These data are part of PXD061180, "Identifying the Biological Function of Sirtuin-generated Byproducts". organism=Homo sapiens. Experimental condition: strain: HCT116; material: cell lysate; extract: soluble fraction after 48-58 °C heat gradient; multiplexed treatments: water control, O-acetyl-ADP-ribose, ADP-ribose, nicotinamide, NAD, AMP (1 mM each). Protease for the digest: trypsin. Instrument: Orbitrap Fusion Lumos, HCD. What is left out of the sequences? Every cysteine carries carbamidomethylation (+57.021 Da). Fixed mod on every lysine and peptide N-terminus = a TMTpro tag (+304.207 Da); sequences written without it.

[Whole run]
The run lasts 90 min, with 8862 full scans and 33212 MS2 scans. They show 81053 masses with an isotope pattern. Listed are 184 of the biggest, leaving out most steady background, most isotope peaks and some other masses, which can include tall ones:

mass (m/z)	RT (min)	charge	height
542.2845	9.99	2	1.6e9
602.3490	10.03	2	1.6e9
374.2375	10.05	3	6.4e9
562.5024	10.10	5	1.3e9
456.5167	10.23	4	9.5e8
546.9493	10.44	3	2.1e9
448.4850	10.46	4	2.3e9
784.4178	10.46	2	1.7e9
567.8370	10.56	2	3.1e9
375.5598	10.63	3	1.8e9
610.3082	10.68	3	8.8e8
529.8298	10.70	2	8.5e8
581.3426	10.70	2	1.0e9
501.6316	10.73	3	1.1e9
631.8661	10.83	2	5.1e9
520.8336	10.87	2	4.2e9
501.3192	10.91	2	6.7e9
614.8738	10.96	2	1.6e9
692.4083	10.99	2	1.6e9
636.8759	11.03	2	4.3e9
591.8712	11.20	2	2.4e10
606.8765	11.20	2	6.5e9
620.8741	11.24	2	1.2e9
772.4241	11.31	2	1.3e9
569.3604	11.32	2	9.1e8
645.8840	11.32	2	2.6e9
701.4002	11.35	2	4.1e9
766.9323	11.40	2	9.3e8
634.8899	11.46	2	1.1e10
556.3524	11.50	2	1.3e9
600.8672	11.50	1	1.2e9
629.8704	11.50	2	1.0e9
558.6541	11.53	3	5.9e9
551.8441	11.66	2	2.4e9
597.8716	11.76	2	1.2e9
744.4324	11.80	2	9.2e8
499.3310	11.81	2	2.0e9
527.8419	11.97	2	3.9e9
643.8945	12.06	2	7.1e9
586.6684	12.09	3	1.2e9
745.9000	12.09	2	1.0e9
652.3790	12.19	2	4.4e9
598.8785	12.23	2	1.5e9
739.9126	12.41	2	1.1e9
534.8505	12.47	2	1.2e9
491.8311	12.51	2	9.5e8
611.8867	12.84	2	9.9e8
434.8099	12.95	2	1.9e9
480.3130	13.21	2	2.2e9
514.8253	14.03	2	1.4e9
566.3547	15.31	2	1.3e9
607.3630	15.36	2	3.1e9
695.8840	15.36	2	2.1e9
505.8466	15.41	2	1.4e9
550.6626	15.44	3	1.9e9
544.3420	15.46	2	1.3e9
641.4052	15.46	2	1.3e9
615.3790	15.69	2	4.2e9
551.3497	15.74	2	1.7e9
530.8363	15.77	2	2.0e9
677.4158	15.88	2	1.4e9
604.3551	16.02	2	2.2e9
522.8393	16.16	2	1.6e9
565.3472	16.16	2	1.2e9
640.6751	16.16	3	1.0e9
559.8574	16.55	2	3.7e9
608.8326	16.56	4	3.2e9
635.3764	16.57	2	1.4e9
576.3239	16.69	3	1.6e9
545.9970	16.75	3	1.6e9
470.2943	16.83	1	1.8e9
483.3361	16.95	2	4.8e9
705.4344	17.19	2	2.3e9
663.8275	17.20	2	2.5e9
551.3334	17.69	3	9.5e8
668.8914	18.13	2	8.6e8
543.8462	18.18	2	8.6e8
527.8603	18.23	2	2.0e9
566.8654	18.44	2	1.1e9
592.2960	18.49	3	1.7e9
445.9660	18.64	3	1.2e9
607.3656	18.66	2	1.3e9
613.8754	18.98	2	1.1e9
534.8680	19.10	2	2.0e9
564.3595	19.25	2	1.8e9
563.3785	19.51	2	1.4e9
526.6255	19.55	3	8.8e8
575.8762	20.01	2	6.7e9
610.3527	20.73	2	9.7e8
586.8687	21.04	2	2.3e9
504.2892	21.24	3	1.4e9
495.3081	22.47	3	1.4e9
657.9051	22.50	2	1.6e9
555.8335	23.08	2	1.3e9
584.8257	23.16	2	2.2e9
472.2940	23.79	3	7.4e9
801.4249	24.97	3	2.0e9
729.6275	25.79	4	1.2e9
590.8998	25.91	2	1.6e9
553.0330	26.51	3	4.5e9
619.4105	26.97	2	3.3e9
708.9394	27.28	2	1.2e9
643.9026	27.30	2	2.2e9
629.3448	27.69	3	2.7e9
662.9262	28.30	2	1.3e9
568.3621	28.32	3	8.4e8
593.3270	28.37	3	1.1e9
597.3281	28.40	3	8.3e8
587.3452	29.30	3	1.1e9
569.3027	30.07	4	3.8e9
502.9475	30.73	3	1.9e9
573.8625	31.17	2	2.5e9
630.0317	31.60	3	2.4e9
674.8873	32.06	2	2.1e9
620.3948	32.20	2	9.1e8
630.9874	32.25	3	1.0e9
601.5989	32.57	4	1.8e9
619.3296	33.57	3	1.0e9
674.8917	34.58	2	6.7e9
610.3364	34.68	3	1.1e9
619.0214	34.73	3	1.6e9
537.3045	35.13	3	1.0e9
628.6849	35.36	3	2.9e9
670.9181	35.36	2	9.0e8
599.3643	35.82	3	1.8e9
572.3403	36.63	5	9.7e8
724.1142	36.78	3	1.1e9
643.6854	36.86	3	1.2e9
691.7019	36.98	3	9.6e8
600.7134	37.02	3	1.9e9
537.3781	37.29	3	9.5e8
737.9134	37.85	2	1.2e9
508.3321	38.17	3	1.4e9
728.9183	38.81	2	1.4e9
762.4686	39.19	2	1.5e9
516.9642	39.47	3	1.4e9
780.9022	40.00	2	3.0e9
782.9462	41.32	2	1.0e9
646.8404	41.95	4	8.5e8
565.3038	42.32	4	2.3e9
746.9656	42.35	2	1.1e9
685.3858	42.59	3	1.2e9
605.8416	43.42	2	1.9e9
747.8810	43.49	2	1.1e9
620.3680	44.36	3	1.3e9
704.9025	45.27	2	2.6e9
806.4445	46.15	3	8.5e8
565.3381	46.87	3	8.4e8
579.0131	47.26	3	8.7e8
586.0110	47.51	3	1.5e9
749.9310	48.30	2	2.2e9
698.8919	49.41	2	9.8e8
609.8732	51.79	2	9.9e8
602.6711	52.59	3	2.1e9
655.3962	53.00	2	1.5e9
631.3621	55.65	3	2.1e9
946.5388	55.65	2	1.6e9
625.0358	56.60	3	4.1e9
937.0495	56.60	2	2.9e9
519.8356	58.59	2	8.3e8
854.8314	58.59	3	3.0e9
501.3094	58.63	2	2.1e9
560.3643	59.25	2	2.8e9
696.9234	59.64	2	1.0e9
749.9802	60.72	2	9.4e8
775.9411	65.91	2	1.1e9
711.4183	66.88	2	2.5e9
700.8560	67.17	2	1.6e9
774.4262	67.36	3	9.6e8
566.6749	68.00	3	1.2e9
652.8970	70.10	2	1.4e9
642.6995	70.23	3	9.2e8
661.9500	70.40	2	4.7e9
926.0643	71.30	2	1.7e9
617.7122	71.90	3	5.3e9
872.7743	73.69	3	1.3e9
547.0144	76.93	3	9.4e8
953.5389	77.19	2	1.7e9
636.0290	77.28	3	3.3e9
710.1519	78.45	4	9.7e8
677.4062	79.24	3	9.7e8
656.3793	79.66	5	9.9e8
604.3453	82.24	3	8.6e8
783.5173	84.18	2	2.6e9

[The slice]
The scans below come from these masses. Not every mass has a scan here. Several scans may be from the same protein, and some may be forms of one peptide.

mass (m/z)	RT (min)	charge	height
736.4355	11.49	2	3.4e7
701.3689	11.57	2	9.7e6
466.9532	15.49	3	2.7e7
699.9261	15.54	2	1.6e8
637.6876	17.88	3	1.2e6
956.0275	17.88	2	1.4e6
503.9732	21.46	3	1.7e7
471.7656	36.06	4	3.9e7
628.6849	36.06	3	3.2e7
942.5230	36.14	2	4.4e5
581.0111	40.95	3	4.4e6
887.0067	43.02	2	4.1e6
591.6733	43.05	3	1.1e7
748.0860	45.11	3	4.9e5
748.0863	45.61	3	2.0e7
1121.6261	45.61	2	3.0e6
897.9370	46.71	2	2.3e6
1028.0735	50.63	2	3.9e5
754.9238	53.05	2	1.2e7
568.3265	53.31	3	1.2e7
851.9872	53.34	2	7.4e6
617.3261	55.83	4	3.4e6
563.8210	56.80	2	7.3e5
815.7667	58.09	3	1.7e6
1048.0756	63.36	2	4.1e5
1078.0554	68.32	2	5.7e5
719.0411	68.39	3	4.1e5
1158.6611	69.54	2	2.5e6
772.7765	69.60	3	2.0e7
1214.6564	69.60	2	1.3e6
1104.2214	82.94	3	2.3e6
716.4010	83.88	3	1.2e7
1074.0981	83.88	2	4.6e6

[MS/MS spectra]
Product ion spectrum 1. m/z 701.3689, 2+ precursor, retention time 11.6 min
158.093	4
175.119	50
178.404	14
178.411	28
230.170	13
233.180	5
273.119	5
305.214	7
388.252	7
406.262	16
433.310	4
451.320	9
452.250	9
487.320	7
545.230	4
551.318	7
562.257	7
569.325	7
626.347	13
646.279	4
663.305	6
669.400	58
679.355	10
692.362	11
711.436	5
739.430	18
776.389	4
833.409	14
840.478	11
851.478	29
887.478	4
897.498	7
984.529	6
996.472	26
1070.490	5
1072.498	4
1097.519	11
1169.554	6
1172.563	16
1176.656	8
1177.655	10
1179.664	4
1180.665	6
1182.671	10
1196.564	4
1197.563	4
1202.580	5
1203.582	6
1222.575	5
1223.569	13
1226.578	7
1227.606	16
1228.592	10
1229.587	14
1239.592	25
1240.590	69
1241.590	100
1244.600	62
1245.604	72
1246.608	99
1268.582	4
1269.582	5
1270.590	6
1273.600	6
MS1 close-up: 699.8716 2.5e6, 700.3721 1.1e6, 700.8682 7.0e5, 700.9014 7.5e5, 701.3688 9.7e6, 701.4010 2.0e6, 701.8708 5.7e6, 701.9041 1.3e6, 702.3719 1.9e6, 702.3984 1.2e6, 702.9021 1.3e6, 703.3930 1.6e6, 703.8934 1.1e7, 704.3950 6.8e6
Candidates: {"TYGLTGSQDR": "99%"}
Matched peaks: {"y1 +R": 175.12, "y5": 562.26, "y6 +T": 663.31, "y7 +L": 776.39, "y8 +G": 833.41, "y9 +Y": 996.47, "b1 +T": 406.26, "b2 +Y": 569.33, "b3 +G": 626.35, "b4 +L": 739.43, "b5 +T": 840.48, "b6 +G": 897.50, "b7 +S": 984.53, "b9 +QD": 1227.61, "y1-NH3": 158.09, "y2-NH3": 273.12, "y5-NH3": 545.23, "y6-NH3": 646.28, "b2-H2O": 551.32, "a4": 711.44, "p-H2O++": 692.36, "cleaved tag": 305.21}

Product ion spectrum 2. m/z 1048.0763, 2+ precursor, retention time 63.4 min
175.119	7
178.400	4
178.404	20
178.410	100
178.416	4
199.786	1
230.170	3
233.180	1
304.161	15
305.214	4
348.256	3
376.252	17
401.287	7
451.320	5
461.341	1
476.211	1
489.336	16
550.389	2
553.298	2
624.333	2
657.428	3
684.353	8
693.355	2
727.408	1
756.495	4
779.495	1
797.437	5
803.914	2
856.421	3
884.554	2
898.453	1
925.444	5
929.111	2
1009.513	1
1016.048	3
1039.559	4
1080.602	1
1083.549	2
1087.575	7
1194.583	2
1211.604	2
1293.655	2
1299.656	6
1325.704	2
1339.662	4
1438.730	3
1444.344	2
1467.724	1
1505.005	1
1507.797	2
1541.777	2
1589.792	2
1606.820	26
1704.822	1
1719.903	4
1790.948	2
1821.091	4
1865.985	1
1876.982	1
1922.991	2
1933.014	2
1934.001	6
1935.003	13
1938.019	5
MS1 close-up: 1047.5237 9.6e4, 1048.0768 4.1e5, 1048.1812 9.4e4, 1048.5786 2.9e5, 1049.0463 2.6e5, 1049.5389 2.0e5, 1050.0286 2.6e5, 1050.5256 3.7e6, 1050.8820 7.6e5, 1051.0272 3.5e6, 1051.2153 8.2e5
Candidates: {"ALPAVQQNNLD[Dehydrated]EDLIR": "30%", "ALPAVQQNNLDED[Dehydrated]LIR": "30%", "ALPAVQQNNLDE[Dehydrated]DLIR": "25%"}
Same sequence; the site is what is uncertain.
Matched peaks (first sequence): {"y1 +R": 175.12, "y3 +LI": 401.29, "y9": 1083.55, "y10 +Q": 1211.60, "y11 +Q": 1339.66, "y12 +V": 1438.73, "y14 +PA": 1606.82, "y14++": 803.91, "y15 +L": 1719.90, "b1 +A": 376.25, "b2 +L": 489.34, "b4 +PA": 657.43, "b5 +V": 756.50, "b6 +Q": 884.55, "y10-NH3": 1194.58, "y14-NH3": 1589.79, "a1": 348.26, "a2": 461.34, "p-NH3++": 1039.56, "cleaved tag": 305.21}

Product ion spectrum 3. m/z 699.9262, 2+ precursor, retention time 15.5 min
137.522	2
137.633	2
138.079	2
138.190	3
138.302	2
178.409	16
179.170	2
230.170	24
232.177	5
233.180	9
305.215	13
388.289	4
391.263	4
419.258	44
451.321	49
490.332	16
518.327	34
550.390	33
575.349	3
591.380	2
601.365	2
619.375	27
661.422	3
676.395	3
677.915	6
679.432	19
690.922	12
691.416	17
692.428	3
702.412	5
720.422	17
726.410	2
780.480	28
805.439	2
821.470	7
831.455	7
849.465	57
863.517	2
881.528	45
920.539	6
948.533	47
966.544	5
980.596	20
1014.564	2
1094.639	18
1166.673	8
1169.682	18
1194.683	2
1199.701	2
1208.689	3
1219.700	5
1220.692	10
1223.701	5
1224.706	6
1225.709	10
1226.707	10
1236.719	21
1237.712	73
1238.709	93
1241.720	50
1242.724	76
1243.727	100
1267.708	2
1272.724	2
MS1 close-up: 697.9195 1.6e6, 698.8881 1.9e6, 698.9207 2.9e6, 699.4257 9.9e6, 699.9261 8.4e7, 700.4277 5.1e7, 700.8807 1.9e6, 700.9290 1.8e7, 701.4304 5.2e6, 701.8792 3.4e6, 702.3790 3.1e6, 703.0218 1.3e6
Candidates: {"NVTTEVK": "99%"}
Matched peaks: {"y1 +K": 451.32, "y2 +V": 550.39, "y3 +E": 679.43, "y4 +T": 780.48, "y5 +T": 881.53, "y6 +V": 980.60, "b1 +N": 419.26, "b2 +V": 518.33, "b3 +T": 619.38, "b4 +T": 720.42, "b5 +E": 849.47, "b6 +V": 948.53, "y3-H2O": 661.42, "y5-H2O": 863.52, "b3-H2O": 601.37, "b4-H2O": 702.41, "b5-H2O": 831.46, "a1": 391.26, "a2": 490.33, "a3": 591.38, "a4": 692.43, "a5": 821.47, "a6": 920.54, "p-H2O++": 690.92, "p-NH3++": 691.42, "cleaved tag": 305.22}

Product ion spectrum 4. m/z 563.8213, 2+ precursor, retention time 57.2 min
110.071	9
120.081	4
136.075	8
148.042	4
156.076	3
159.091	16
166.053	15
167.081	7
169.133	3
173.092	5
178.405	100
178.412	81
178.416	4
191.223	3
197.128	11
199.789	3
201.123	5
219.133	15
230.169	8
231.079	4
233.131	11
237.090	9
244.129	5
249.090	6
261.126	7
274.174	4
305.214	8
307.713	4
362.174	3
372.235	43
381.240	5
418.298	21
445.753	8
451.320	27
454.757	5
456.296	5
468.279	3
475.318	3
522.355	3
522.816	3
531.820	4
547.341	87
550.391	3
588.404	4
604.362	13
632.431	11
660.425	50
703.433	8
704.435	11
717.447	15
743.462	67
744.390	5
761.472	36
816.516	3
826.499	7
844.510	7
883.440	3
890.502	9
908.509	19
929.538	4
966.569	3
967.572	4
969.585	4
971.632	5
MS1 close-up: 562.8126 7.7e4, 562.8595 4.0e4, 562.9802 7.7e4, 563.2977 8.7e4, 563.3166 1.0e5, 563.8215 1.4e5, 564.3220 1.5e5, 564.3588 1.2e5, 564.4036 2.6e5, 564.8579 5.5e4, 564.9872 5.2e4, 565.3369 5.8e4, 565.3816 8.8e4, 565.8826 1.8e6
Candidates: {"LEITM[Oxidation]LS": "98%"}
Matched peaks: {"y2 +LS": 219.13, "b1 +L": 418.30, "b2 +E": 547.34, "b3 +I": 660.43, "b4 +T": 761.47, "b5 +M[Oxidation]": 908.51, "y2-H2O": 201.12, "b4-H2O": 743.46, "b5-CH4SO": 844.51, "b5-H2O": 890.50, "a3": 632.43, "p-CH4SO++": 531.82, "internal ITM[Oxidation]": 362.17, "cleaved tag": 305.21}

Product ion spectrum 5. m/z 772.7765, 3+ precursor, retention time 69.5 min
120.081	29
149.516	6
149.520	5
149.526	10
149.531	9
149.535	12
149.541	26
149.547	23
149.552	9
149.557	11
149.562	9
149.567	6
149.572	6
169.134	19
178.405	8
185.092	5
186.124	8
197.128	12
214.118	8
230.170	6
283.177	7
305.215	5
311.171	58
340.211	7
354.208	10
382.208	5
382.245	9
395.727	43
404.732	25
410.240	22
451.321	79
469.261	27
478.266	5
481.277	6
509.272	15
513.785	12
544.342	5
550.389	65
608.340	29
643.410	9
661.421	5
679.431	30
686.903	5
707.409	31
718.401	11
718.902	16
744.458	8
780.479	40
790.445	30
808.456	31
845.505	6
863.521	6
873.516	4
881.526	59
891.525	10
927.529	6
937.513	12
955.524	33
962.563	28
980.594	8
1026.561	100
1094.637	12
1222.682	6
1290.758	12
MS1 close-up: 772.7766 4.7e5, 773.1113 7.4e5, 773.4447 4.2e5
Relative to scan 3, the neutral mass is about 917.47 Da heavier. Recurring here: that scan's y1, y2, y3, y4, y5 and y6.
Candidates: {"GM[Oxidation]VVTFAPVNVTTEVK": "99%"}
Matched peaks: {"y1 +K": 451.32, "y2 +V": 550.39, "y3 +E": 679.43, "y4 +T": 780.48, "y5 +T": 881.53, "y6 +V": 980.59, "y7 +N": 1094.64, "y9 +PV": 1290.76, "b2 +GM[Oxidation]": 509.27, "b3 +V": 608.34, "b4 +V": 707.41, "b5 +T": 808.46, "b6 +F": 955.52, "b7 +A": 1026.56, "b9 +PV": 1222.68, "y3-H2O": 661.42, "y5-H2O": 863.52, "b3-CH4SO": 544.34, "b4-CH4SO": 643.41, "b5-CH4SO": 744.46, "b5-H2O": 790.45, "b6-CH4SO": 891.53, "b6-H2O": 937.51, "b7-CH4SO": 962.56, "a2": 481.28, "a6": 927.53, "internal PV-CO": 169.13, "internal VN-CO": 186.12, "internal PV": 197.13, "internal VN": 214.12, "internal PVN": 311.17, "internal APVN": 382.21, "internal PVNV": 410.24, "F immonium": 120.08, "cleaved tag": 305.22}

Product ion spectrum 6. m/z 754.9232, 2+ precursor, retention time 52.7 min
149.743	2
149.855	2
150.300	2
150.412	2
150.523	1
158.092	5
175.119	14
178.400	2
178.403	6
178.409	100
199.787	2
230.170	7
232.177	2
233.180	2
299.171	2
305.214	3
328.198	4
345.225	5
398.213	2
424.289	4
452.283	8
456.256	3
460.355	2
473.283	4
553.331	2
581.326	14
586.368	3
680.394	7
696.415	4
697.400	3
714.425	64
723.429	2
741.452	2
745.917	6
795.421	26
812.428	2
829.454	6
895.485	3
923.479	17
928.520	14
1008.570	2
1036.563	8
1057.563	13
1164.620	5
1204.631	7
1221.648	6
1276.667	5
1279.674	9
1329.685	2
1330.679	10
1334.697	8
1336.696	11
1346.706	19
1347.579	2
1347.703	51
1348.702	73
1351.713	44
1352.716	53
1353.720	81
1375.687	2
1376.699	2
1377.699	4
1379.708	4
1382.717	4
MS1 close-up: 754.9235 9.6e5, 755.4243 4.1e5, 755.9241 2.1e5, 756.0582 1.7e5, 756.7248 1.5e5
Candidates: {"FEVDQLQGLR": "99%"}
Matched peaks: {"y1 +R": 175.12, "y3 +GL": 345.23, "y4 +Q": 473.28, "y5 +L": 586.37, "y6 +Q": 714.43, "y7 +D": 829.45, "y8 +V": 928.52, "y9 +E": 1057.56, "b1 +F": 452.28, "b2 +E": 581.33, "b3 +V": 680.39, "b4 +D": 795.42, "b5 +Q": 923.48, "b6 +L": 1036.56, "b7 +Q": 1164.62, "b8 +G": 1221.65, "y1-NH3": 158.09, "y3-NH3": 328.20, "y4-NH3": 456.26, "y6-NH3": 697.40, "y7-NH3": 812.43, "a1": 424.29, "a2": 553.33, "a5": 895.49, "a6": 1008.57, "p-H2O++": 745.92, "internal LQG": 299.17, "cleaved tag": 305.21}

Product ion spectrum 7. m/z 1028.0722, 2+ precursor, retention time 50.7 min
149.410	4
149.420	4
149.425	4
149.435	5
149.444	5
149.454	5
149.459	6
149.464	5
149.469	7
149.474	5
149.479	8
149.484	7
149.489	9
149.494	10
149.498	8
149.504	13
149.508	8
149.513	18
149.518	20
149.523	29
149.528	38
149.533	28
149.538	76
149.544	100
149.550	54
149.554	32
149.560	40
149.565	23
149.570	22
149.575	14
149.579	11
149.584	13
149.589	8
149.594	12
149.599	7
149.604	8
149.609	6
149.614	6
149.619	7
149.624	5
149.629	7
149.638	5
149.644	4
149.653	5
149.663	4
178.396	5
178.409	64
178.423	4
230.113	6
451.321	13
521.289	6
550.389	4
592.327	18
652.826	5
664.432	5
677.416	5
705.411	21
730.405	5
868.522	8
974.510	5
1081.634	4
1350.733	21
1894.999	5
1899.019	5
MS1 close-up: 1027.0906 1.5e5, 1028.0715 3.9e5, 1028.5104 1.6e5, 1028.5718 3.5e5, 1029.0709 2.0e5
Candidates: {"SEALPGDNVGFNVK": "90%"}
Matched peaks: {"y1 +K": 451.32, "y2 +V": 550.39, "y3 +N": 664.43, "y5 +GF": 868.52, "y7 +NV": 1081.63, "y10 +PGD": 1350.73, "b2 +SE": 521.29, "b3 +A": 592.33, "b4 +L": 705.41, "b7 +PGD": 974.51, "a4": 677.42}

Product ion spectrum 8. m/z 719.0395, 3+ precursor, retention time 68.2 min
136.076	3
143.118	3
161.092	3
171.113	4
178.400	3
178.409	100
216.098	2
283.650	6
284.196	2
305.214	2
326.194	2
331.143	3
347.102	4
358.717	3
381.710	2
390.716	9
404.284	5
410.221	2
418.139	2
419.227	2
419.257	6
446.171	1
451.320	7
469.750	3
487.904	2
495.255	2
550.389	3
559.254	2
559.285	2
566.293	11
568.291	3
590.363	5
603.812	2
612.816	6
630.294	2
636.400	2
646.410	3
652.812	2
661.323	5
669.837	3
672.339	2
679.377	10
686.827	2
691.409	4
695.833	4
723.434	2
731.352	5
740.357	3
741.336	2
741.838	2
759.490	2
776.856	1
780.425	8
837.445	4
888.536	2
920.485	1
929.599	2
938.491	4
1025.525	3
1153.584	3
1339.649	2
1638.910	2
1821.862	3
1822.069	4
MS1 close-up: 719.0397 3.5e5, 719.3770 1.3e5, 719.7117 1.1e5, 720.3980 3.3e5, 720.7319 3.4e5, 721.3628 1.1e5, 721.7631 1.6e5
Candidates: {"NM[Oxidation]ITGTSQADCAVLIVAA": "99%"}
Matched peaks: {"y2 +AA": 161.09, "b1 +N": 419.26, "b2 +M[Oxidation]": 566.29, "b3 +I": 679.38, "b4 +T": 780.43, "b5 +G": 837.45, "b6 +T": 938.49, "b7 +S": 1025.53, "b8 +Q": 1153.58, "b10 +AD": 1339.65, "b6-H2O": 920.49, "cleaved tag": 305.21}

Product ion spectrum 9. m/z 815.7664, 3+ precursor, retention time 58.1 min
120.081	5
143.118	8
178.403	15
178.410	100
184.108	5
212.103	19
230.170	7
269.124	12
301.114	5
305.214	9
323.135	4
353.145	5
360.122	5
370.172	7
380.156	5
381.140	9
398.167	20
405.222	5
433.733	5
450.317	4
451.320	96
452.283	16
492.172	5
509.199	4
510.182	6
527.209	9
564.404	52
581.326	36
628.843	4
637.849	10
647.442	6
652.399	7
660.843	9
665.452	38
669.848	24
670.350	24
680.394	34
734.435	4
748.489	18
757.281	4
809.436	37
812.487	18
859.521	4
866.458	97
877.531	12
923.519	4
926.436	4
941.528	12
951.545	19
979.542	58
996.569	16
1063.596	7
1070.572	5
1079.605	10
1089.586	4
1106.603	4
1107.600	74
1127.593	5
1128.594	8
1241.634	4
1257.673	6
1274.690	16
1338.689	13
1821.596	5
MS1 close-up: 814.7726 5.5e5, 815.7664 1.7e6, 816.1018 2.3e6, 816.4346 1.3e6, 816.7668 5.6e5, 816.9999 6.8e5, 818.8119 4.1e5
Candidates: {"FEVQ[Deamidated]GLQPNGEEM[Oxidation]TLK": "99%"}
Matched peaks: {"y1 +K": 451.32, "y2 +L": 564.40, "y3 +T": 665.45, "y4 +M[Oxidation]": 812.49, "y5 +E": 941.53, "y6 +E": 1070.57, "y7 +G": 1127.59, "y8 +N": 1241.63, "y9 +P": 1338.69, "y9++": 669.85, "b1 +F": 452.28, "b2 +E": 581.33, "b3 +V": 680.39, "b4 +Q[Deamidated]": 809.44, "b5 +G": 866.46, "b6 +L": 979.54, "b7 +Q": 1107.60, "y3-H2O": 647.44, "y4-CH4SO": 748.49, "y5-CH4SO": 877.53, "y5-H2O": 923.52, "y7-CH4SO": 1063.60, "y9-CH4SO": 1274.69, "y9-CH4SO++": 637.85, "y9-H2O++": 660.84, "b7-H2O": 1089.59, "a3": 652.40, "a6": 951.55, "a7": 1079.61, "internal PN-CO": 184.11, "internal PN": 212.10, "internal PNG": 269.12, "internal NGE": 301.11, "internal PNGE": 398.17, "internal PNGEE": 527.21, "F immonium": 120.08, "cleaved tag": 305.21, "y9++ iso1": 670.35}

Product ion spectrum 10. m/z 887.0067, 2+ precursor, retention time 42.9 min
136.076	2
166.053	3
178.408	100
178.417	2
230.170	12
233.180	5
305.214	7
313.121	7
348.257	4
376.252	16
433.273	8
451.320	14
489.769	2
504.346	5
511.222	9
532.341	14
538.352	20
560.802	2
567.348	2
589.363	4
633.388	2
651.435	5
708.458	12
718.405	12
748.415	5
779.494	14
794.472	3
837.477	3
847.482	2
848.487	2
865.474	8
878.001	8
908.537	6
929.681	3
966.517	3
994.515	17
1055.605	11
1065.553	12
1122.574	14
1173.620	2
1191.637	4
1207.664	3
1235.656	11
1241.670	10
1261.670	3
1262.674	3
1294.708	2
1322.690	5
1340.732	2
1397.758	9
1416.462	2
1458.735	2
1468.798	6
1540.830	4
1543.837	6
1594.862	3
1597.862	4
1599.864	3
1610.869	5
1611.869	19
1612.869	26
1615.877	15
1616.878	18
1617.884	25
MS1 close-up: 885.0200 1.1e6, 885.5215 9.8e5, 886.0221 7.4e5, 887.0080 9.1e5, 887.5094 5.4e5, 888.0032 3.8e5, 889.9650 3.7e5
Candidates: {"AGVGEFEAGISK": "99%"}
Matched peaks: {"y1 +K": 451.32, "y2 +S": 538.35, "y3 +I": 651.44, "y4 +G": 708.46, "y5 +A": 779.49, "y6 +E": 908.54, "y7 +F": 1055.61, "y9 +GE": 1241.67, "y10 +V": 1340.73, "y11 +G": 1397.76, "b1 +A": 376.25, "b2 +G": 433.27, "b3 +V": 532.34, "b4 +G": 589.36, "b5 +E": 718.41, "b6 +F": 865.47, "b7 +E": 994.52, "b8 +A": 1065.55, "b9 +G": 1122.57, "b10 +I": 1235.66, "b11 +S": 1322.69, "a1": 348.26, "a3": 504.35, "a6": 837.48, "a7": 966.52, "a10": 1207.66, "p-H2O++": 878.00, "cleaved tag": 305.21}

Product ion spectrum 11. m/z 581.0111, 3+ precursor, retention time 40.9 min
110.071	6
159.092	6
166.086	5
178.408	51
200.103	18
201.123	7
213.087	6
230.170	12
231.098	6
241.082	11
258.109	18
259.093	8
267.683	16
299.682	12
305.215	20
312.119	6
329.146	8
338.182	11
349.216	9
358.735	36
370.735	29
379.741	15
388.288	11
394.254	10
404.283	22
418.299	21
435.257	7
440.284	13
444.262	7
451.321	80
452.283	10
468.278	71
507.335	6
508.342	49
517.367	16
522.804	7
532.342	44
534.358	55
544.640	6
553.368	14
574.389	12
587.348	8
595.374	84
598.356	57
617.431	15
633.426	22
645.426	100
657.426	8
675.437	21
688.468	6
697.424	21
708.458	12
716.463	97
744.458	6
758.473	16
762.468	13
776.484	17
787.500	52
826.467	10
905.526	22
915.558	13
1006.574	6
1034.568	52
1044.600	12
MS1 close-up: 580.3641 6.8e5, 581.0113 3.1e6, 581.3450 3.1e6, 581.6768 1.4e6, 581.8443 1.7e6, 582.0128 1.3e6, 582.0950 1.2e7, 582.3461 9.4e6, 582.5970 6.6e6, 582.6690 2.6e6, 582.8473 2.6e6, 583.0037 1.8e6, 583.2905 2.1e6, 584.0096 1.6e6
Candidates: {"IGGLAAQEVM[Oxidation]K": "99%"}
Matched peaks: {"y1 +K": 451.32, "y2 +M[Oxidation]": 598.36, "y2++": 299.68, "y3 +V": 697.42, "y3++": 349.22, "y4 +E": 826.47, "b1 +I": 418.30, "b3 +GG": 532.34, "b4 +L": 645.43, "b5 +A": 716.46, "b6 +A": 787.50, "b7 +Q": 915.56, "b8 +E": 1044.60, "y2-CH4SO": 534.36, "y2-CH4SO++": 267.68, "y3-CH4SO": 633.43, "y4-CH4SO": 762.47, "a4": 617.43, "a5": 688.47, "internal AQE": 329.15, "cleaved tag": 305.22}

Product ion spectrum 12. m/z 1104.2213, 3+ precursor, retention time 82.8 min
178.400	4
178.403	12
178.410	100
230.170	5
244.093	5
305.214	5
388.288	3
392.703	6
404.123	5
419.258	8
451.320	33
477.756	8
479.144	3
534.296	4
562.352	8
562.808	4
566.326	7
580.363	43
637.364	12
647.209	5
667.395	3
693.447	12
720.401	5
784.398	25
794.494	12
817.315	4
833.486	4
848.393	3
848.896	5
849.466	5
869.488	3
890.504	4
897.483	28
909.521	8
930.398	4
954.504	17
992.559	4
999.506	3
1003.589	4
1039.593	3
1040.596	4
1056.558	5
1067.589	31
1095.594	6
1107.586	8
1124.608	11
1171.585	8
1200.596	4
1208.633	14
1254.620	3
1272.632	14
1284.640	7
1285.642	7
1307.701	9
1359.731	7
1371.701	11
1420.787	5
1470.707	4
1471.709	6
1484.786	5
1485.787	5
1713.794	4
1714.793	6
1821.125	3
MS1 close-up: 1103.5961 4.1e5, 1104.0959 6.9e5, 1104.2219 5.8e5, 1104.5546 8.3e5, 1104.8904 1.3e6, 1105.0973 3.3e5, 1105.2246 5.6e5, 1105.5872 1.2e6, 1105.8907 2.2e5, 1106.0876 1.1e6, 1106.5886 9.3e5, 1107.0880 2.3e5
Candidates: {"NFAM[Oxidation]IGLGCGEGGEIIVTDM[Oxidation]DTIEK": "99%"}
Matched peaks: {"y1 +K": 451.32, "y2 +E": 580.36, "y3 +I": 693.45, "y4 +T": 794.49, "y5 +D": 909.52, "y6 +M[Oxidation]": 1056.56, "y7 +D": 1171.59, "y8 +T": 1272.63, "y9 +V": 1371.70, "y10 +I": 1484.79, "b1 +N": 419.26, "b2 +F": 566.33, "b3 +A": 637.36, "b4 +M[Oxidation]": 784.40, "b5 +I": 897.48, "b6 +G": 954.50, "b7 +L": 1067.59, "b8 +G": 1124.61, "b9 +C": 1284.64, "b11 +GE": 1470.71, "b14 +GGE": 1713.79, "y2-H2O": 562.35, "y6-CH4SO": 992.56, "y8-CH4SO": 1208.63, "y8-H2O": 1254.62, "y9-CH4SO": 1307.70, "y10-CH4SO": 1420.79, "b4-CH4SO": 720.40, "b5-CH4SO": 833.49, "b6-CH4SO": 890.50, "b7-CH4SO": 1003.59, "b8-NH3": 1107.59, "a5": 869.49, "a7": 1039.59, "internal GEG": 244.09, "internal GCGE": 404.12, "internal TDM[Oxidation]D": 479.14, "cleaved tag": 305.21, "a7 iso1": 1040.60, "b9 iso1": 1285.64, "b11 iso1": 1471.71, "y10 iso1": 1485.79, "b14 iso1": 1714.79}

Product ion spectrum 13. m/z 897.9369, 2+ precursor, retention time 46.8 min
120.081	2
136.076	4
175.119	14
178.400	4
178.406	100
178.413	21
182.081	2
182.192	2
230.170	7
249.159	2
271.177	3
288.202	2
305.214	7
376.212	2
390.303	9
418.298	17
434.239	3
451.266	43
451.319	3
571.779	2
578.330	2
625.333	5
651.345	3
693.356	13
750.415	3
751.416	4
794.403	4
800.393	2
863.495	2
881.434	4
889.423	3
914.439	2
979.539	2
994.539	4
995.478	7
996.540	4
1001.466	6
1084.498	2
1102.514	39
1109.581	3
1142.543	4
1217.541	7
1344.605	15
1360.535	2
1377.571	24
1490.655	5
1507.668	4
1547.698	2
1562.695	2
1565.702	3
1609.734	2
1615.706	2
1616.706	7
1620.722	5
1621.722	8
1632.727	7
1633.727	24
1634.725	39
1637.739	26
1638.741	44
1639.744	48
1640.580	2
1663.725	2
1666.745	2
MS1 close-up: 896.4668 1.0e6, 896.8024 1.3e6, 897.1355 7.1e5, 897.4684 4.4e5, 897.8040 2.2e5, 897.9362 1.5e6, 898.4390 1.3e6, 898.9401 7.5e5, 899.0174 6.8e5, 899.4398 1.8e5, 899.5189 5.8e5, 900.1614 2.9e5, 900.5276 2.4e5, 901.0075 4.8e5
Candidates: {"ICDTSNFSDYIR": "99%"}
Matched peaks: {"y1 +R": 175.12, "y2 +I": 288.20, "y3 +Y": 451.27, "y6 +FSD": 800.39, "y7 +N": 914.44, "y8 +S": 1001.47, "y9 +T": 1102.51, "y10 +D": 1217.54, "y11 +C": 1377.57, "b1 +I": 418.30, "b2 +C": 578.33, "b3 +D": 693.36, "b4 +T": 794.40, "b5 +S": 881.43, "b6 +N": 995.48, "b7 +F": 1142.54, "b9 +SD": 1344.61, "b10 +Y": 1507.67, "y2-NH3": 271.18, "y3-NH3": 434.24, "y9-H2O": 1084.50, "y11-NH3": 1360.54, "a1": 390.30, "p-NH3++": 889.42, "F immonium": 120.08, "Y immonium": 136.08, "cleaved tag": 305.21}

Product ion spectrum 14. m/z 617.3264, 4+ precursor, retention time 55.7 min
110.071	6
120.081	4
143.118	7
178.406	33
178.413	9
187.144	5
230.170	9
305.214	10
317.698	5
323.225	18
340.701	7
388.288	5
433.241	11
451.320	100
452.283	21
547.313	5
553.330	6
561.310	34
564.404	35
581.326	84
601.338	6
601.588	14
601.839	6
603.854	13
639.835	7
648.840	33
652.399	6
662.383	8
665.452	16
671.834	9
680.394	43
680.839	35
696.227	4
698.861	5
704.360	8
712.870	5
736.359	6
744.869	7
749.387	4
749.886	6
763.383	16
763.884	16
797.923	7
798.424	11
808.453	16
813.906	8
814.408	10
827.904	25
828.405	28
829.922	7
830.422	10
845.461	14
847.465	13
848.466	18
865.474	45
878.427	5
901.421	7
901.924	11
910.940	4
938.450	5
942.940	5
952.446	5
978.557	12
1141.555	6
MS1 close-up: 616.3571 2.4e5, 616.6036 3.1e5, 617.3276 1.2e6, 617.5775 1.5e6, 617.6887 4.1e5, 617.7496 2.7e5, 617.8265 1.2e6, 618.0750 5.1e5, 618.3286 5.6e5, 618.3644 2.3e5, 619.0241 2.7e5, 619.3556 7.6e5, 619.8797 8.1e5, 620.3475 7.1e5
Relative to scan 9, this peptide measures about 21.00 Da heavier. Recurring here: scan 9's b1, b2, b3, y1, y2 and y3.
Candidates: {"FEVQGLQPNGEEM[Oxidation]TLK with a sodium ion in place of a proton (+21.982 Da); the site is not settled": "90%"}
Matched peaks: {"y1 +K": 451.32, "y2 +L": 564.40, "y3 +T": 665.45, "y9++": 680.84, "y10++ +Q": 744.87, "y12++ +GL": 829.92, "b1 +F": 452.28, "b2 +E": 581.33, "b3 +V": 680.39, "b4 +Q": 808.45, "b5 +G": 865.47, "b6 +L": 978.56, "y9-CH4SO++": 648.84, "y9-H2O++": 671.83, "y10-CH4SO++": 712.87, "y10-NH3++": 736.36, "y12-CH4SO++": 797.92, "b3-H2O": 662.38, "b5-H2O": 847.47, "a2": 553.33, "a3": 652.40, "internal PNGE[Cation:Na]EM[Oxidation]": 696.23, "F immonium": 120.08, "cleaved tag": 305.21, "y12-CH4SO++ iso1": 798.42, "y12++ iso1": 830.42}

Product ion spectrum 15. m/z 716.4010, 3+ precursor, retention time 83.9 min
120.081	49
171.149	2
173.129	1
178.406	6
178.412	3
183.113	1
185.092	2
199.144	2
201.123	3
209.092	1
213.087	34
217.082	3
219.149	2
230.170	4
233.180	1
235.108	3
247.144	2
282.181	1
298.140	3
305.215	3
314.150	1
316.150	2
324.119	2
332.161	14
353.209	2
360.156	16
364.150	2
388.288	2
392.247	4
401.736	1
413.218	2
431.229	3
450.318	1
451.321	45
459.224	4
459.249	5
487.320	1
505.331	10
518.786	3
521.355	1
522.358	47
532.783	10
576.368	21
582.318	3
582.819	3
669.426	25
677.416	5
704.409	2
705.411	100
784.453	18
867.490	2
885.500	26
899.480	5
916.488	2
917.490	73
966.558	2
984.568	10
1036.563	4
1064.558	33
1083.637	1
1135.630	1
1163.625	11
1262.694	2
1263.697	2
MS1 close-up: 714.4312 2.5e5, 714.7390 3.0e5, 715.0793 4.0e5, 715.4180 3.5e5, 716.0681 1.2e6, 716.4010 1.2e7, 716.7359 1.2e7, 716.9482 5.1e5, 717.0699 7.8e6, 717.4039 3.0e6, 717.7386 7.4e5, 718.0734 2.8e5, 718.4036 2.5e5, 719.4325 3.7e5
Candidates: {"SLAEPDFVVTDFAK": "99%"}
Matched peaks: {"y1 +K": 451.32, "y2 +A": 522.36, "y3 +F": 669.43, "y4 +D": 784.45, "y5 +T": 885.50, "y6 +V": 984.57, "y7 +V": 1083.64, "b1 +S": 392.25, "b2 +L": 505.33, "b3 +A": 576.37, "b4 +E": 705.41, "b6 +PD": 917.49, "b7 +F": 1064.56, "b8 +V": 1163.63, "b9 +V": 1262.69, "y5-H2O": 867.49, "y6-H2O": 966.56, "b2-H2O": 487.32, "b6-H2O": 899.48, "a4": 677.42, "a7": 1036.56, "a8": 1135.63, "internal VV-CO": 171.15, "internal VT-CO": 173.13, "internal VT-H2O": 183.11, "internal PD-CO": 185.09, "internal VV": 199.14, "internal VT": 201.12, "internal PD": 213.09, "internal TD": 217.08, "internal FV-CO": 219.15, "internal FV": 247.14, "internal AEP": 298.14, "internal VTD": 316.15, "internal PDF": 360.16, "internal TDF": 364.15, "internal PDFV": 459.22, "F immonium": 120.08, "cleaved tag": 305.22, "b9 iso1": 1263.70}

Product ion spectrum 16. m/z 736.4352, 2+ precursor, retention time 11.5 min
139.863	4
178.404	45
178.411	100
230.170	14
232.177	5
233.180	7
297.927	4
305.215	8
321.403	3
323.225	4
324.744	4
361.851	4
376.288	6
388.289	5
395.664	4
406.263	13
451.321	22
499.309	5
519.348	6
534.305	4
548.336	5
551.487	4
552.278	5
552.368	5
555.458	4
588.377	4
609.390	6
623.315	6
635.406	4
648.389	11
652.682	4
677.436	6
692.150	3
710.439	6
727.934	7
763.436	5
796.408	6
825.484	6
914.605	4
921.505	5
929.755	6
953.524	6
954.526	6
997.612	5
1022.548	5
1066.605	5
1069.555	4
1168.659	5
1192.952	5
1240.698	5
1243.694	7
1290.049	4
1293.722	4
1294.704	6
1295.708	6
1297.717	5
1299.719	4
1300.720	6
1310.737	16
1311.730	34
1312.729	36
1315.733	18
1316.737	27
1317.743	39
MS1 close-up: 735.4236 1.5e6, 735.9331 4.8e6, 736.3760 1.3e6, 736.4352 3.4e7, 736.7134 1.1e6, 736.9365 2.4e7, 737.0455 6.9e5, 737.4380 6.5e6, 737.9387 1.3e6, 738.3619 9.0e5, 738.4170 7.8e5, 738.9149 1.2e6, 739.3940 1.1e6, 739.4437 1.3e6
Candidates: {"TIENTGTK": "90%"}
Matched peaks: {"y1 +K": 451.32, "y2 +T": 552.37, "y3 +G": 609.39, "y4 +T": 710.44, "y6 +EN": 953.52, "y7 +I": 1066.61, "b1 +T": 406.26, "b2 +I": 519.35, "b3 +E": 648.39, "cleaved tag": 305.22, "y6 iso1": 954.53}

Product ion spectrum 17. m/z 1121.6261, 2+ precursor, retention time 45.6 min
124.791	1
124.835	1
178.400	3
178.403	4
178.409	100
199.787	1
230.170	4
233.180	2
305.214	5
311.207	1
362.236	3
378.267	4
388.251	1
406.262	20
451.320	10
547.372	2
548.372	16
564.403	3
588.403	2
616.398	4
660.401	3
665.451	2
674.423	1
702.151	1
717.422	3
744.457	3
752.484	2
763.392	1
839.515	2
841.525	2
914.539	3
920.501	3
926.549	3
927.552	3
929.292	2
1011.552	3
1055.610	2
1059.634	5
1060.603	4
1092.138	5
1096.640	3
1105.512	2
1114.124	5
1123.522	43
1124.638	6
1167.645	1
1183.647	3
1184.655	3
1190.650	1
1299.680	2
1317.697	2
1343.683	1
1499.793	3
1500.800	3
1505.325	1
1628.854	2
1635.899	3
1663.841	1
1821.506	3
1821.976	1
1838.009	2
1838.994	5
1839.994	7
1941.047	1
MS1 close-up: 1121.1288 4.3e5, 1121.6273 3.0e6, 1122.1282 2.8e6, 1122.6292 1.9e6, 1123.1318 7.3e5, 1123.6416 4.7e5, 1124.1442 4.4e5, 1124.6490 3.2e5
Candidates: {"TPLGASLDEQSSSTLK": "99%"}
Matched peaks: {"y1 +K": 451.32, "y2 +L": 564.40, "y3 +T": 665.45, "y4 +S": 752.48, "y5 +S": 839.52, "y6 +S": 926.55, "y8 +EQ": 1183.65, "b1 +T": 406.26, "b3 +PL": 616.40, "b5 +GA": 744.46, "y2-NH3": 547.37, "b10-NH3": 1299.68, "a1": 378.27, "a3": 588.40, "cleaved tag": 305.21, "y6 iso1": 927.55, "y8 iso1": 1184.66}

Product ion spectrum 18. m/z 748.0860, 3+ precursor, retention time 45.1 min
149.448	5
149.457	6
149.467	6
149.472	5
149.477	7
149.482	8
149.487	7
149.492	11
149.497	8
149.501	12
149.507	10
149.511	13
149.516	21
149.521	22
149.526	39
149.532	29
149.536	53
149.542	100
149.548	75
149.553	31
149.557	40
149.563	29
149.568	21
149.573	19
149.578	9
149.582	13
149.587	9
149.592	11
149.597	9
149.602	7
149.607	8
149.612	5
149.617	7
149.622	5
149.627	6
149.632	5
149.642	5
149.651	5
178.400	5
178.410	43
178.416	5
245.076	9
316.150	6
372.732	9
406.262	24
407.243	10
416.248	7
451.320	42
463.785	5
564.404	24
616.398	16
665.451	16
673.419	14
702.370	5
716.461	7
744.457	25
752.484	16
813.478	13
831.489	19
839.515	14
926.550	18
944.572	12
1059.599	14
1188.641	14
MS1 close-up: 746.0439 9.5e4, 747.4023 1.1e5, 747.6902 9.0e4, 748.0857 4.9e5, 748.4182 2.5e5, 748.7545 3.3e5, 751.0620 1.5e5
The same neutral mass as scan 17, at another charge. The peaks in common include scan 17's b3, b5, y1, y2, y3, y4, y5 and y6.
Candidates: {"TPLGASLDEQSSSTLK": "99%"}
Matched peaks: {"y1 +K": 451.32, "y2 +L": 564.40, "y3 +T": 665.45, "y4 +S": 752.48, "y5 +S": 839.52, "y6 +S": 926.55, "b1 +T": 406.26, "b3 +PL": 616.40, "b4 +G": 673.42, "b5 +A": 744.46, "b6 +S": 831.49, "b7 +L": 944.57, "b8 +D": 1059.60, "b9 +E": 1188.64, "b6-H2O": 813.48, "a5": 716.46, "internal SLD": 316.15}

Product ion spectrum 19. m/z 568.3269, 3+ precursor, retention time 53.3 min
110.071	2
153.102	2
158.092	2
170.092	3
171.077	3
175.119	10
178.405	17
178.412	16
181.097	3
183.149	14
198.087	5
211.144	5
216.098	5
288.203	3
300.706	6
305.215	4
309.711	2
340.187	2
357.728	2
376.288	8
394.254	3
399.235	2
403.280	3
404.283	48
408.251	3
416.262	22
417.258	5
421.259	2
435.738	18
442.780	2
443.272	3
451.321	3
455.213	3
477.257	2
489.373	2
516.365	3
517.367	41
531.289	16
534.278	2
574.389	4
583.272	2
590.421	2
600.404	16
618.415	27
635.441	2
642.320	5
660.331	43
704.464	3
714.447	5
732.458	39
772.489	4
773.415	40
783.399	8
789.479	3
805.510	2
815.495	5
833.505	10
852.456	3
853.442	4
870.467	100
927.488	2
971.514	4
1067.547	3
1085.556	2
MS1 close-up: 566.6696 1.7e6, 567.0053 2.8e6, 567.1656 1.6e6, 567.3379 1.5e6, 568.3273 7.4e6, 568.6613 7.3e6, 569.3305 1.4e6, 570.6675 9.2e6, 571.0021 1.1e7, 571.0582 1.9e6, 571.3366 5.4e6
Candidates: {"VLTNTPLEDQLR": "99%"}
Matched peaks: {"y1 +R": 175.12, "y2 +L": 288.20, "y3 +Q": 416.26, "y4 +D": 531.29, "y5 +E": 660.33, "y6 +L": 773.42, "y7 +P": 870.47, "y7++": 435.74, "y8 +T": 971.51, "y9 +N": 1085.56, "b1 +V": 404.28, "b2 +L": 517.37, "b3 +T": 618.42, "b4 +N": 732.46, "b5 +T": 833.51, "y1-NH3": 158.09, "y3-NH3": 399.24, "y5-H2O": 642.32, "y7-H2O": 852.46, "y7-NH3": 853.44, "y8-H2O++": 477.26, "y9-H2O": 1067.55, "y9-H2O++": 534.28, "b3-H2O": 600.40, "b4-H2O": 714.45, "b5-H2O": 815.50, "a1": 376.29, "a2": 489.37, "a3": 590.42, "a4": 704.46, "a5": 805.51, "internal PL-CO": 183.15, "internal TN-H2O": 198.09, "internal PL": 211.14, "internal TN": 216.10, "internal PLE": 340.19, "internal PLED": 455.21, "internal PLEDQ": 583.27, "cleaved tag": 305.22}

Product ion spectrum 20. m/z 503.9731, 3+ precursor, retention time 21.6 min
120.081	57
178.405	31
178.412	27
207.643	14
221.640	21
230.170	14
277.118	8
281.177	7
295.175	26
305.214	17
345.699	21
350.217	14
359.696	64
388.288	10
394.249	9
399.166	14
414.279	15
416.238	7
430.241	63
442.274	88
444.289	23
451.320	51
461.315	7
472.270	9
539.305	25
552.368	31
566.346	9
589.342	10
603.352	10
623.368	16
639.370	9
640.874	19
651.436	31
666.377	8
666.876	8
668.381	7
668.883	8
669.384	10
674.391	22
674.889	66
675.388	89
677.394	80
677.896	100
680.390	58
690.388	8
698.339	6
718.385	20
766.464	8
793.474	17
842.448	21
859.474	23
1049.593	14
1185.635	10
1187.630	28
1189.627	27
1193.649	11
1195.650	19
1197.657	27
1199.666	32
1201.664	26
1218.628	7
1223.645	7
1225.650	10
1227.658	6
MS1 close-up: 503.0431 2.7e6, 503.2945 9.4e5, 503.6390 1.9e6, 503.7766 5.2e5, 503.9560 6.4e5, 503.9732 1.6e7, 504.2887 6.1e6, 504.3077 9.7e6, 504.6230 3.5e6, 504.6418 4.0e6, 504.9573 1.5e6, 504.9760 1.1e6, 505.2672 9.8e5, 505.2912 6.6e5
Candidates: {"RPWDVTK": "99%"}
Matched peaks: {"y1 +K": 451.32, "y2 +T": 552.37, "y3 +V": 651.44, "y4 +D": 766.46, "y6 +PW": 1049.59, "b1 +R": 461.32, "b4 +PWD": 859.47, "b4++": 430.24, "b4-NH3": 842.45, "cleaved tag": 305.21}

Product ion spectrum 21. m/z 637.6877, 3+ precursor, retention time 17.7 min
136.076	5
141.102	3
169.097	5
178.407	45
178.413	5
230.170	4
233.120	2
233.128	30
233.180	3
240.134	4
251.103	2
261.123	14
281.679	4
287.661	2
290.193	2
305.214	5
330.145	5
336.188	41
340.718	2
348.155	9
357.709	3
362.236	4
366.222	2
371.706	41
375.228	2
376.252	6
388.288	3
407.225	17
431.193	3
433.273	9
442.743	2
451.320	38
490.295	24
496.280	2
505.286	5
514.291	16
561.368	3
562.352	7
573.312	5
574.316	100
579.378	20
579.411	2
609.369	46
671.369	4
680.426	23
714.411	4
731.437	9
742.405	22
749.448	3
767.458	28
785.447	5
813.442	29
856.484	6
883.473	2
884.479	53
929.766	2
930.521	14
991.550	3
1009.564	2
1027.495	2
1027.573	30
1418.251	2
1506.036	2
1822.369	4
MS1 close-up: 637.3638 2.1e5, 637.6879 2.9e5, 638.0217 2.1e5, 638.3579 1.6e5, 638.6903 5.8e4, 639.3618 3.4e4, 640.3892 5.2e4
Candidates: {"GPDPAAAPYSTQK": "99%"}
Matched peaks: {"y1 +K": 451.32, "y2 +Q": 579.38, "y2++": 290.19, "y3 +T": 680.43, "y3++": 340.72, "y4 +S": 767.46, "y5 +Y": 930.52, "y6 +P": 1027.57, "y6++": 514.29, "b1 +G": 362.24, "b3 +PD": 574.32, "b4 +P": 671.37, "b5 +A": 742.41, "b6 +A": 813.44, "b7 +A": 884.48, "y2-H2O": 561.37, "y2-NH3": 562.35, "y2-NH3++": 281.68, "y4-H2O": 749.45, "y4-H2O++": 375.23, "y6-H2O": 1009.56, "y6-H2O++": 505.29, "a5": 714.41, "a6": 785.45, "a7": 856.48, "internal PA-CO": 141.10, "internal PA": 169.10, "internal PY-CO": 233.13, "internal PAA": 240.13, "internal YS": 251.10, "internal PY": 261.12, "internal PYS-H2O": 330.15, "internal PYS": 348.16, "Y immonium": 136.08, "cleaved tag": 305.21}

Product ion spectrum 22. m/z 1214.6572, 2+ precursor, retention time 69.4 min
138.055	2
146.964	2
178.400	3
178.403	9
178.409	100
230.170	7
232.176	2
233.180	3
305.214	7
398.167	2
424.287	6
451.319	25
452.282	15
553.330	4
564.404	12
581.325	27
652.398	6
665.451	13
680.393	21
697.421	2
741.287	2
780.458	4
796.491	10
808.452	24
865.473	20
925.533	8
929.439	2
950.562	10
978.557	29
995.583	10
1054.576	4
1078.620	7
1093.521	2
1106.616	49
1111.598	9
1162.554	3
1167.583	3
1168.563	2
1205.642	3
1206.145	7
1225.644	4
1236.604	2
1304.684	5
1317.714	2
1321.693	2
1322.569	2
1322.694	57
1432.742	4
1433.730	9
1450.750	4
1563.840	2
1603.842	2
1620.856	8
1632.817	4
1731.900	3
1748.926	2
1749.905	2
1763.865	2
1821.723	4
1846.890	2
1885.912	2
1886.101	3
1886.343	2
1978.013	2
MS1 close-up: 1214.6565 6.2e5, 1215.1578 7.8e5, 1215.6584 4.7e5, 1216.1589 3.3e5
Relative to scan 9, this peptide measures about 16.98 Da lighter. The peaks in common include scan 9's b1, b2, b3, y1, y2 and y3.
Candidates: {"FEVQGLQPNGEEMTLK": "99%"}
Matched peaks: {"y1 +K": 451.32, "y2 +L": 564.40, "y3 +T": 665.45, "y4 +M": 796.49, "y5 +E": 925.53, "y6 +E": 1054.58, "y7 +G": 1111.60, "y8 +N": 1225.64, "y9 +P": 1322.69, "y10 +Q": 1450.75, "y11 +L": 1563.84, "y12 +G": 1620.86, "y13 +Q": 1748.93, "b1 +F": 452.28, "b2 +E": 581.33, "b3 +V": 680.39, "b4 +Q": 808.45, "b5 +G": 865.47, "b6 +L": 978.56, "b7 +Q": 1106.62, "b9 +PN": 1317.71, "b12 +GEE": 1632.82, "b13 +M": 1763.87, "y9-H2O": 1304.68, "y10-H2O": 1432.74, "y10-NH3": 1433.73, "y12-NH3": 1603.84, "y13-NH3": 1731.90, "b14-H2O": 1846.89, "a1": 424.29, "a2": 553.33, "a3": 652.40, "a4": 780.46, "a6": 950.56, "a7": 1078.62, "p-H2O++": 1205.64, "p-NH3++": 1206.15, "internal PNGE": 398.17, "cleaved tag": 305.21}

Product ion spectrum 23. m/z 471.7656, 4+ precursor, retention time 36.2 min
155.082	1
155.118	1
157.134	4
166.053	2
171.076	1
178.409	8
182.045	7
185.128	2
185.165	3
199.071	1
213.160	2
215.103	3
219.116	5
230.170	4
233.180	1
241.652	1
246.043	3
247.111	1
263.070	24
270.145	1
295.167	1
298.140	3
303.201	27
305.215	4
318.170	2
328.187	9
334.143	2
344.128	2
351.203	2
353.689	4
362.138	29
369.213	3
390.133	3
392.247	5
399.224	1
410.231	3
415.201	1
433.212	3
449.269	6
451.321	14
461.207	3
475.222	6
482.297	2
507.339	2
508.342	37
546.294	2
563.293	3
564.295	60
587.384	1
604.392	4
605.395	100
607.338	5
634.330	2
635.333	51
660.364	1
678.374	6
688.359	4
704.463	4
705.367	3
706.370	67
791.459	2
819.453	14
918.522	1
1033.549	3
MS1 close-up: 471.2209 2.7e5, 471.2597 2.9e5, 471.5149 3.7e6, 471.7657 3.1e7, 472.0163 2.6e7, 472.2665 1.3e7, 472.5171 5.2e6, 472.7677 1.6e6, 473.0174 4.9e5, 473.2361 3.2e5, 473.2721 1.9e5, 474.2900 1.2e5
Candidates: {"SGDAAIVDM[Oxidation]VPGK": "99%"}
Matched peaks: {"y1 +K": 451.32, "y2 +G": 508.34, "y3 +P": 605.40, "y3++": 303.20, "y4 +V": 704.46, "b1 +S": 392.25, "b2 +G": 449.27, "b3 +D": 564.30, "b4 +A": 635.33, "b5 +A": 706.37, "b6 +I": 819.45, "b7 +V": 918.52, "b8 +D": 1033.55, "y3-H2O": 587.38, "b5-H2O": 688.36, "a4": 607.34, "a5": 678.37, "a6": 791.46, "internal PG": 155.08, "internal AI-CO": 157.13, "internal AI": 185.13, "internal IV-CO": 185.17, "internal IV": 213.16, "internal VD": 215.10, "internal M[Oxidation]V-CO": 219.12, "internal M[Oxidation]V": 247.11, "internal DM[Oxidation]": 263.07, "internal IVD": 328.19, "internal VDM[Oxidation]": 362.14, "internal AIVD": 399.22, "internal VDM[Oxidation]V": 461.21, "internal IVDM[Oxidation]": 475.22, "cleaved tag": 305.22}

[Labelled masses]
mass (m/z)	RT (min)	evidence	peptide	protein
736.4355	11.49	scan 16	TIENTGTK	ITPRID2
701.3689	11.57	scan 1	TYGLTGSQDR	UBA1
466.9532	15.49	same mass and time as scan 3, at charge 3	NVTTEVK	EEF1A1 (or a close relative)
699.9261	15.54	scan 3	NVTTEVK	EEF1A1 (or a close relative)
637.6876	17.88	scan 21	GPDPAAAPYSTQK	ITPRID2
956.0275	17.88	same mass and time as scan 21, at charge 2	GPDPAAAPYSTQK	ITPRID2
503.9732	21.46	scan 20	RPWDVTK	UBA1
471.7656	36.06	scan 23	SGDAAIVDM[Oxidation]VPGK	EEF1A1 (or a close relative)
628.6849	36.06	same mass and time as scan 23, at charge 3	SGDAAIVDM[Oxidation]VPGK	EEF1A1 (or a close relative)
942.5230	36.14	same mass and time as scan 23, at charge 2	SGDAAIVDM[Oxidation]VPGK	EEF1A1 (or a close relative)
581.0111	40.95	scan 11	IGGLAAQEVM[Oxidation]K	UBA1
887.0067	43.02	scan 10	AGVGEFEAGISK	EEF1A1 (or a close relative)
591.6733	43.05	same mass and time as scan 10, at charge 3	AGVGEFEAGISK	EEF1A1 (or a close relative)
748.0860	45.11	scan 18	TPLGASLDEQSSSTLK	ITPRID2
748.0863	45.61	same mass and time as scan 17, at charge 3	TPLGASLDEQSSSTLK	ITPRID2
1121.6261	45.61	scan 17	TPLGASLDEQSSSTLK	ITPRID2
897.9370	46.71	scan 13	ICDTSNFSDYIR	UBA1
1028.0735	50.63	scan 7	SEALPGDNVGFNVK	EEF1A1 (or a close relative)
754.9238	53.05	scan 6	FEVDQLQGLR	ITPRID2
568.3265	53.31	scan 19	VLTNTPLEDQLR	UBA1
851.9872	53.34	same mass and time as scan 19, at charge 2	VLTNTPLEDQLR	UBA1
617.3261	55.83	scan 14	FEVQGLQPNGEEM[Oxidation]TLK, carrying a sodium ion in place of a proton (+21.982 Da) at an undetermined site	UBA1
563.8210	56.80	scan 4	LEITM[Oxidation]LS	UBA1
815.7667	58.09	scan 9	FEVQ[Deamidated]GLQPNGEEM[Oxidation]TLK	UBA1
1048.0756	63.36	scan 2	ALPAVQQNNLD[Dehydrated]EDLIR (site uncertain)	UBA1
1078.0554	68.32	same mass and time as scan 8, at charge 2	NM[Oxidation]ITGTSQADCAVLIVAA	EEF1A1 (or a close relative)
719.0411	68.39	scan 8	NM[Oxidation]ITGTSQADCAVLIVAA	EEF1A1 (or a close relative)
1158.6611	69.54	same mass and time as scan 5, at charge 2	GM[Oxidation]VVTFAPVNVTTEVK	EEF1A1 (or a close relative)
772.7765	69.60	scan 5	GM[Oxidation]VVTFAPVNVTTEVK	EEF1A1 (or a close relative)
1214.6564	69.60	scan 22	FEVQGLQPNGEEMTLK	UBA1
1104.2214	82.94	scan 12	NFAM[Oxidation]IGLGCGEGGEIIVTDM[Oxidation]DTIEK	UBA1
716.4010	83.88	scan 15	SLAEPDFVVTDFAK	UBA1
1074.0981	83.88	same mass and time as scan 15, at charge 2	SLAEPDFVVTDFAK	UBA1

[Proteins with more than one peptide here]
- Scans 1, 2, 4, 9, 11, 12, 13, 14, 15, 19, 20 and 22: 10 peptides of Ubiquitin-like modifier-activating enzyme 1 (UBA1, P22314). These scans cover residues 163-174, 277-288, 309-322, 369-384, 401-411, 486-510, 520-526, 775-784, 958-973 and 985-991 of its 1058 residues.
- Scans 3, 5, 7, 8, 10 and 23: 6 peptides of Elongation factor 1-alpha 1 (EEF1A1, P68104). These scans cover residues 101-129, 275-290, 300-313 and 396-408 of its 462 residues. Each could also come from a close relative.
- Scans 6, 16, 17, 18 and 21: 4 peptides of Protein ITPRID2 (ITPRID2, P28290). These scans cover residues 87-102, 601-608, 935-947 and 999-1008 of its 1259 residues.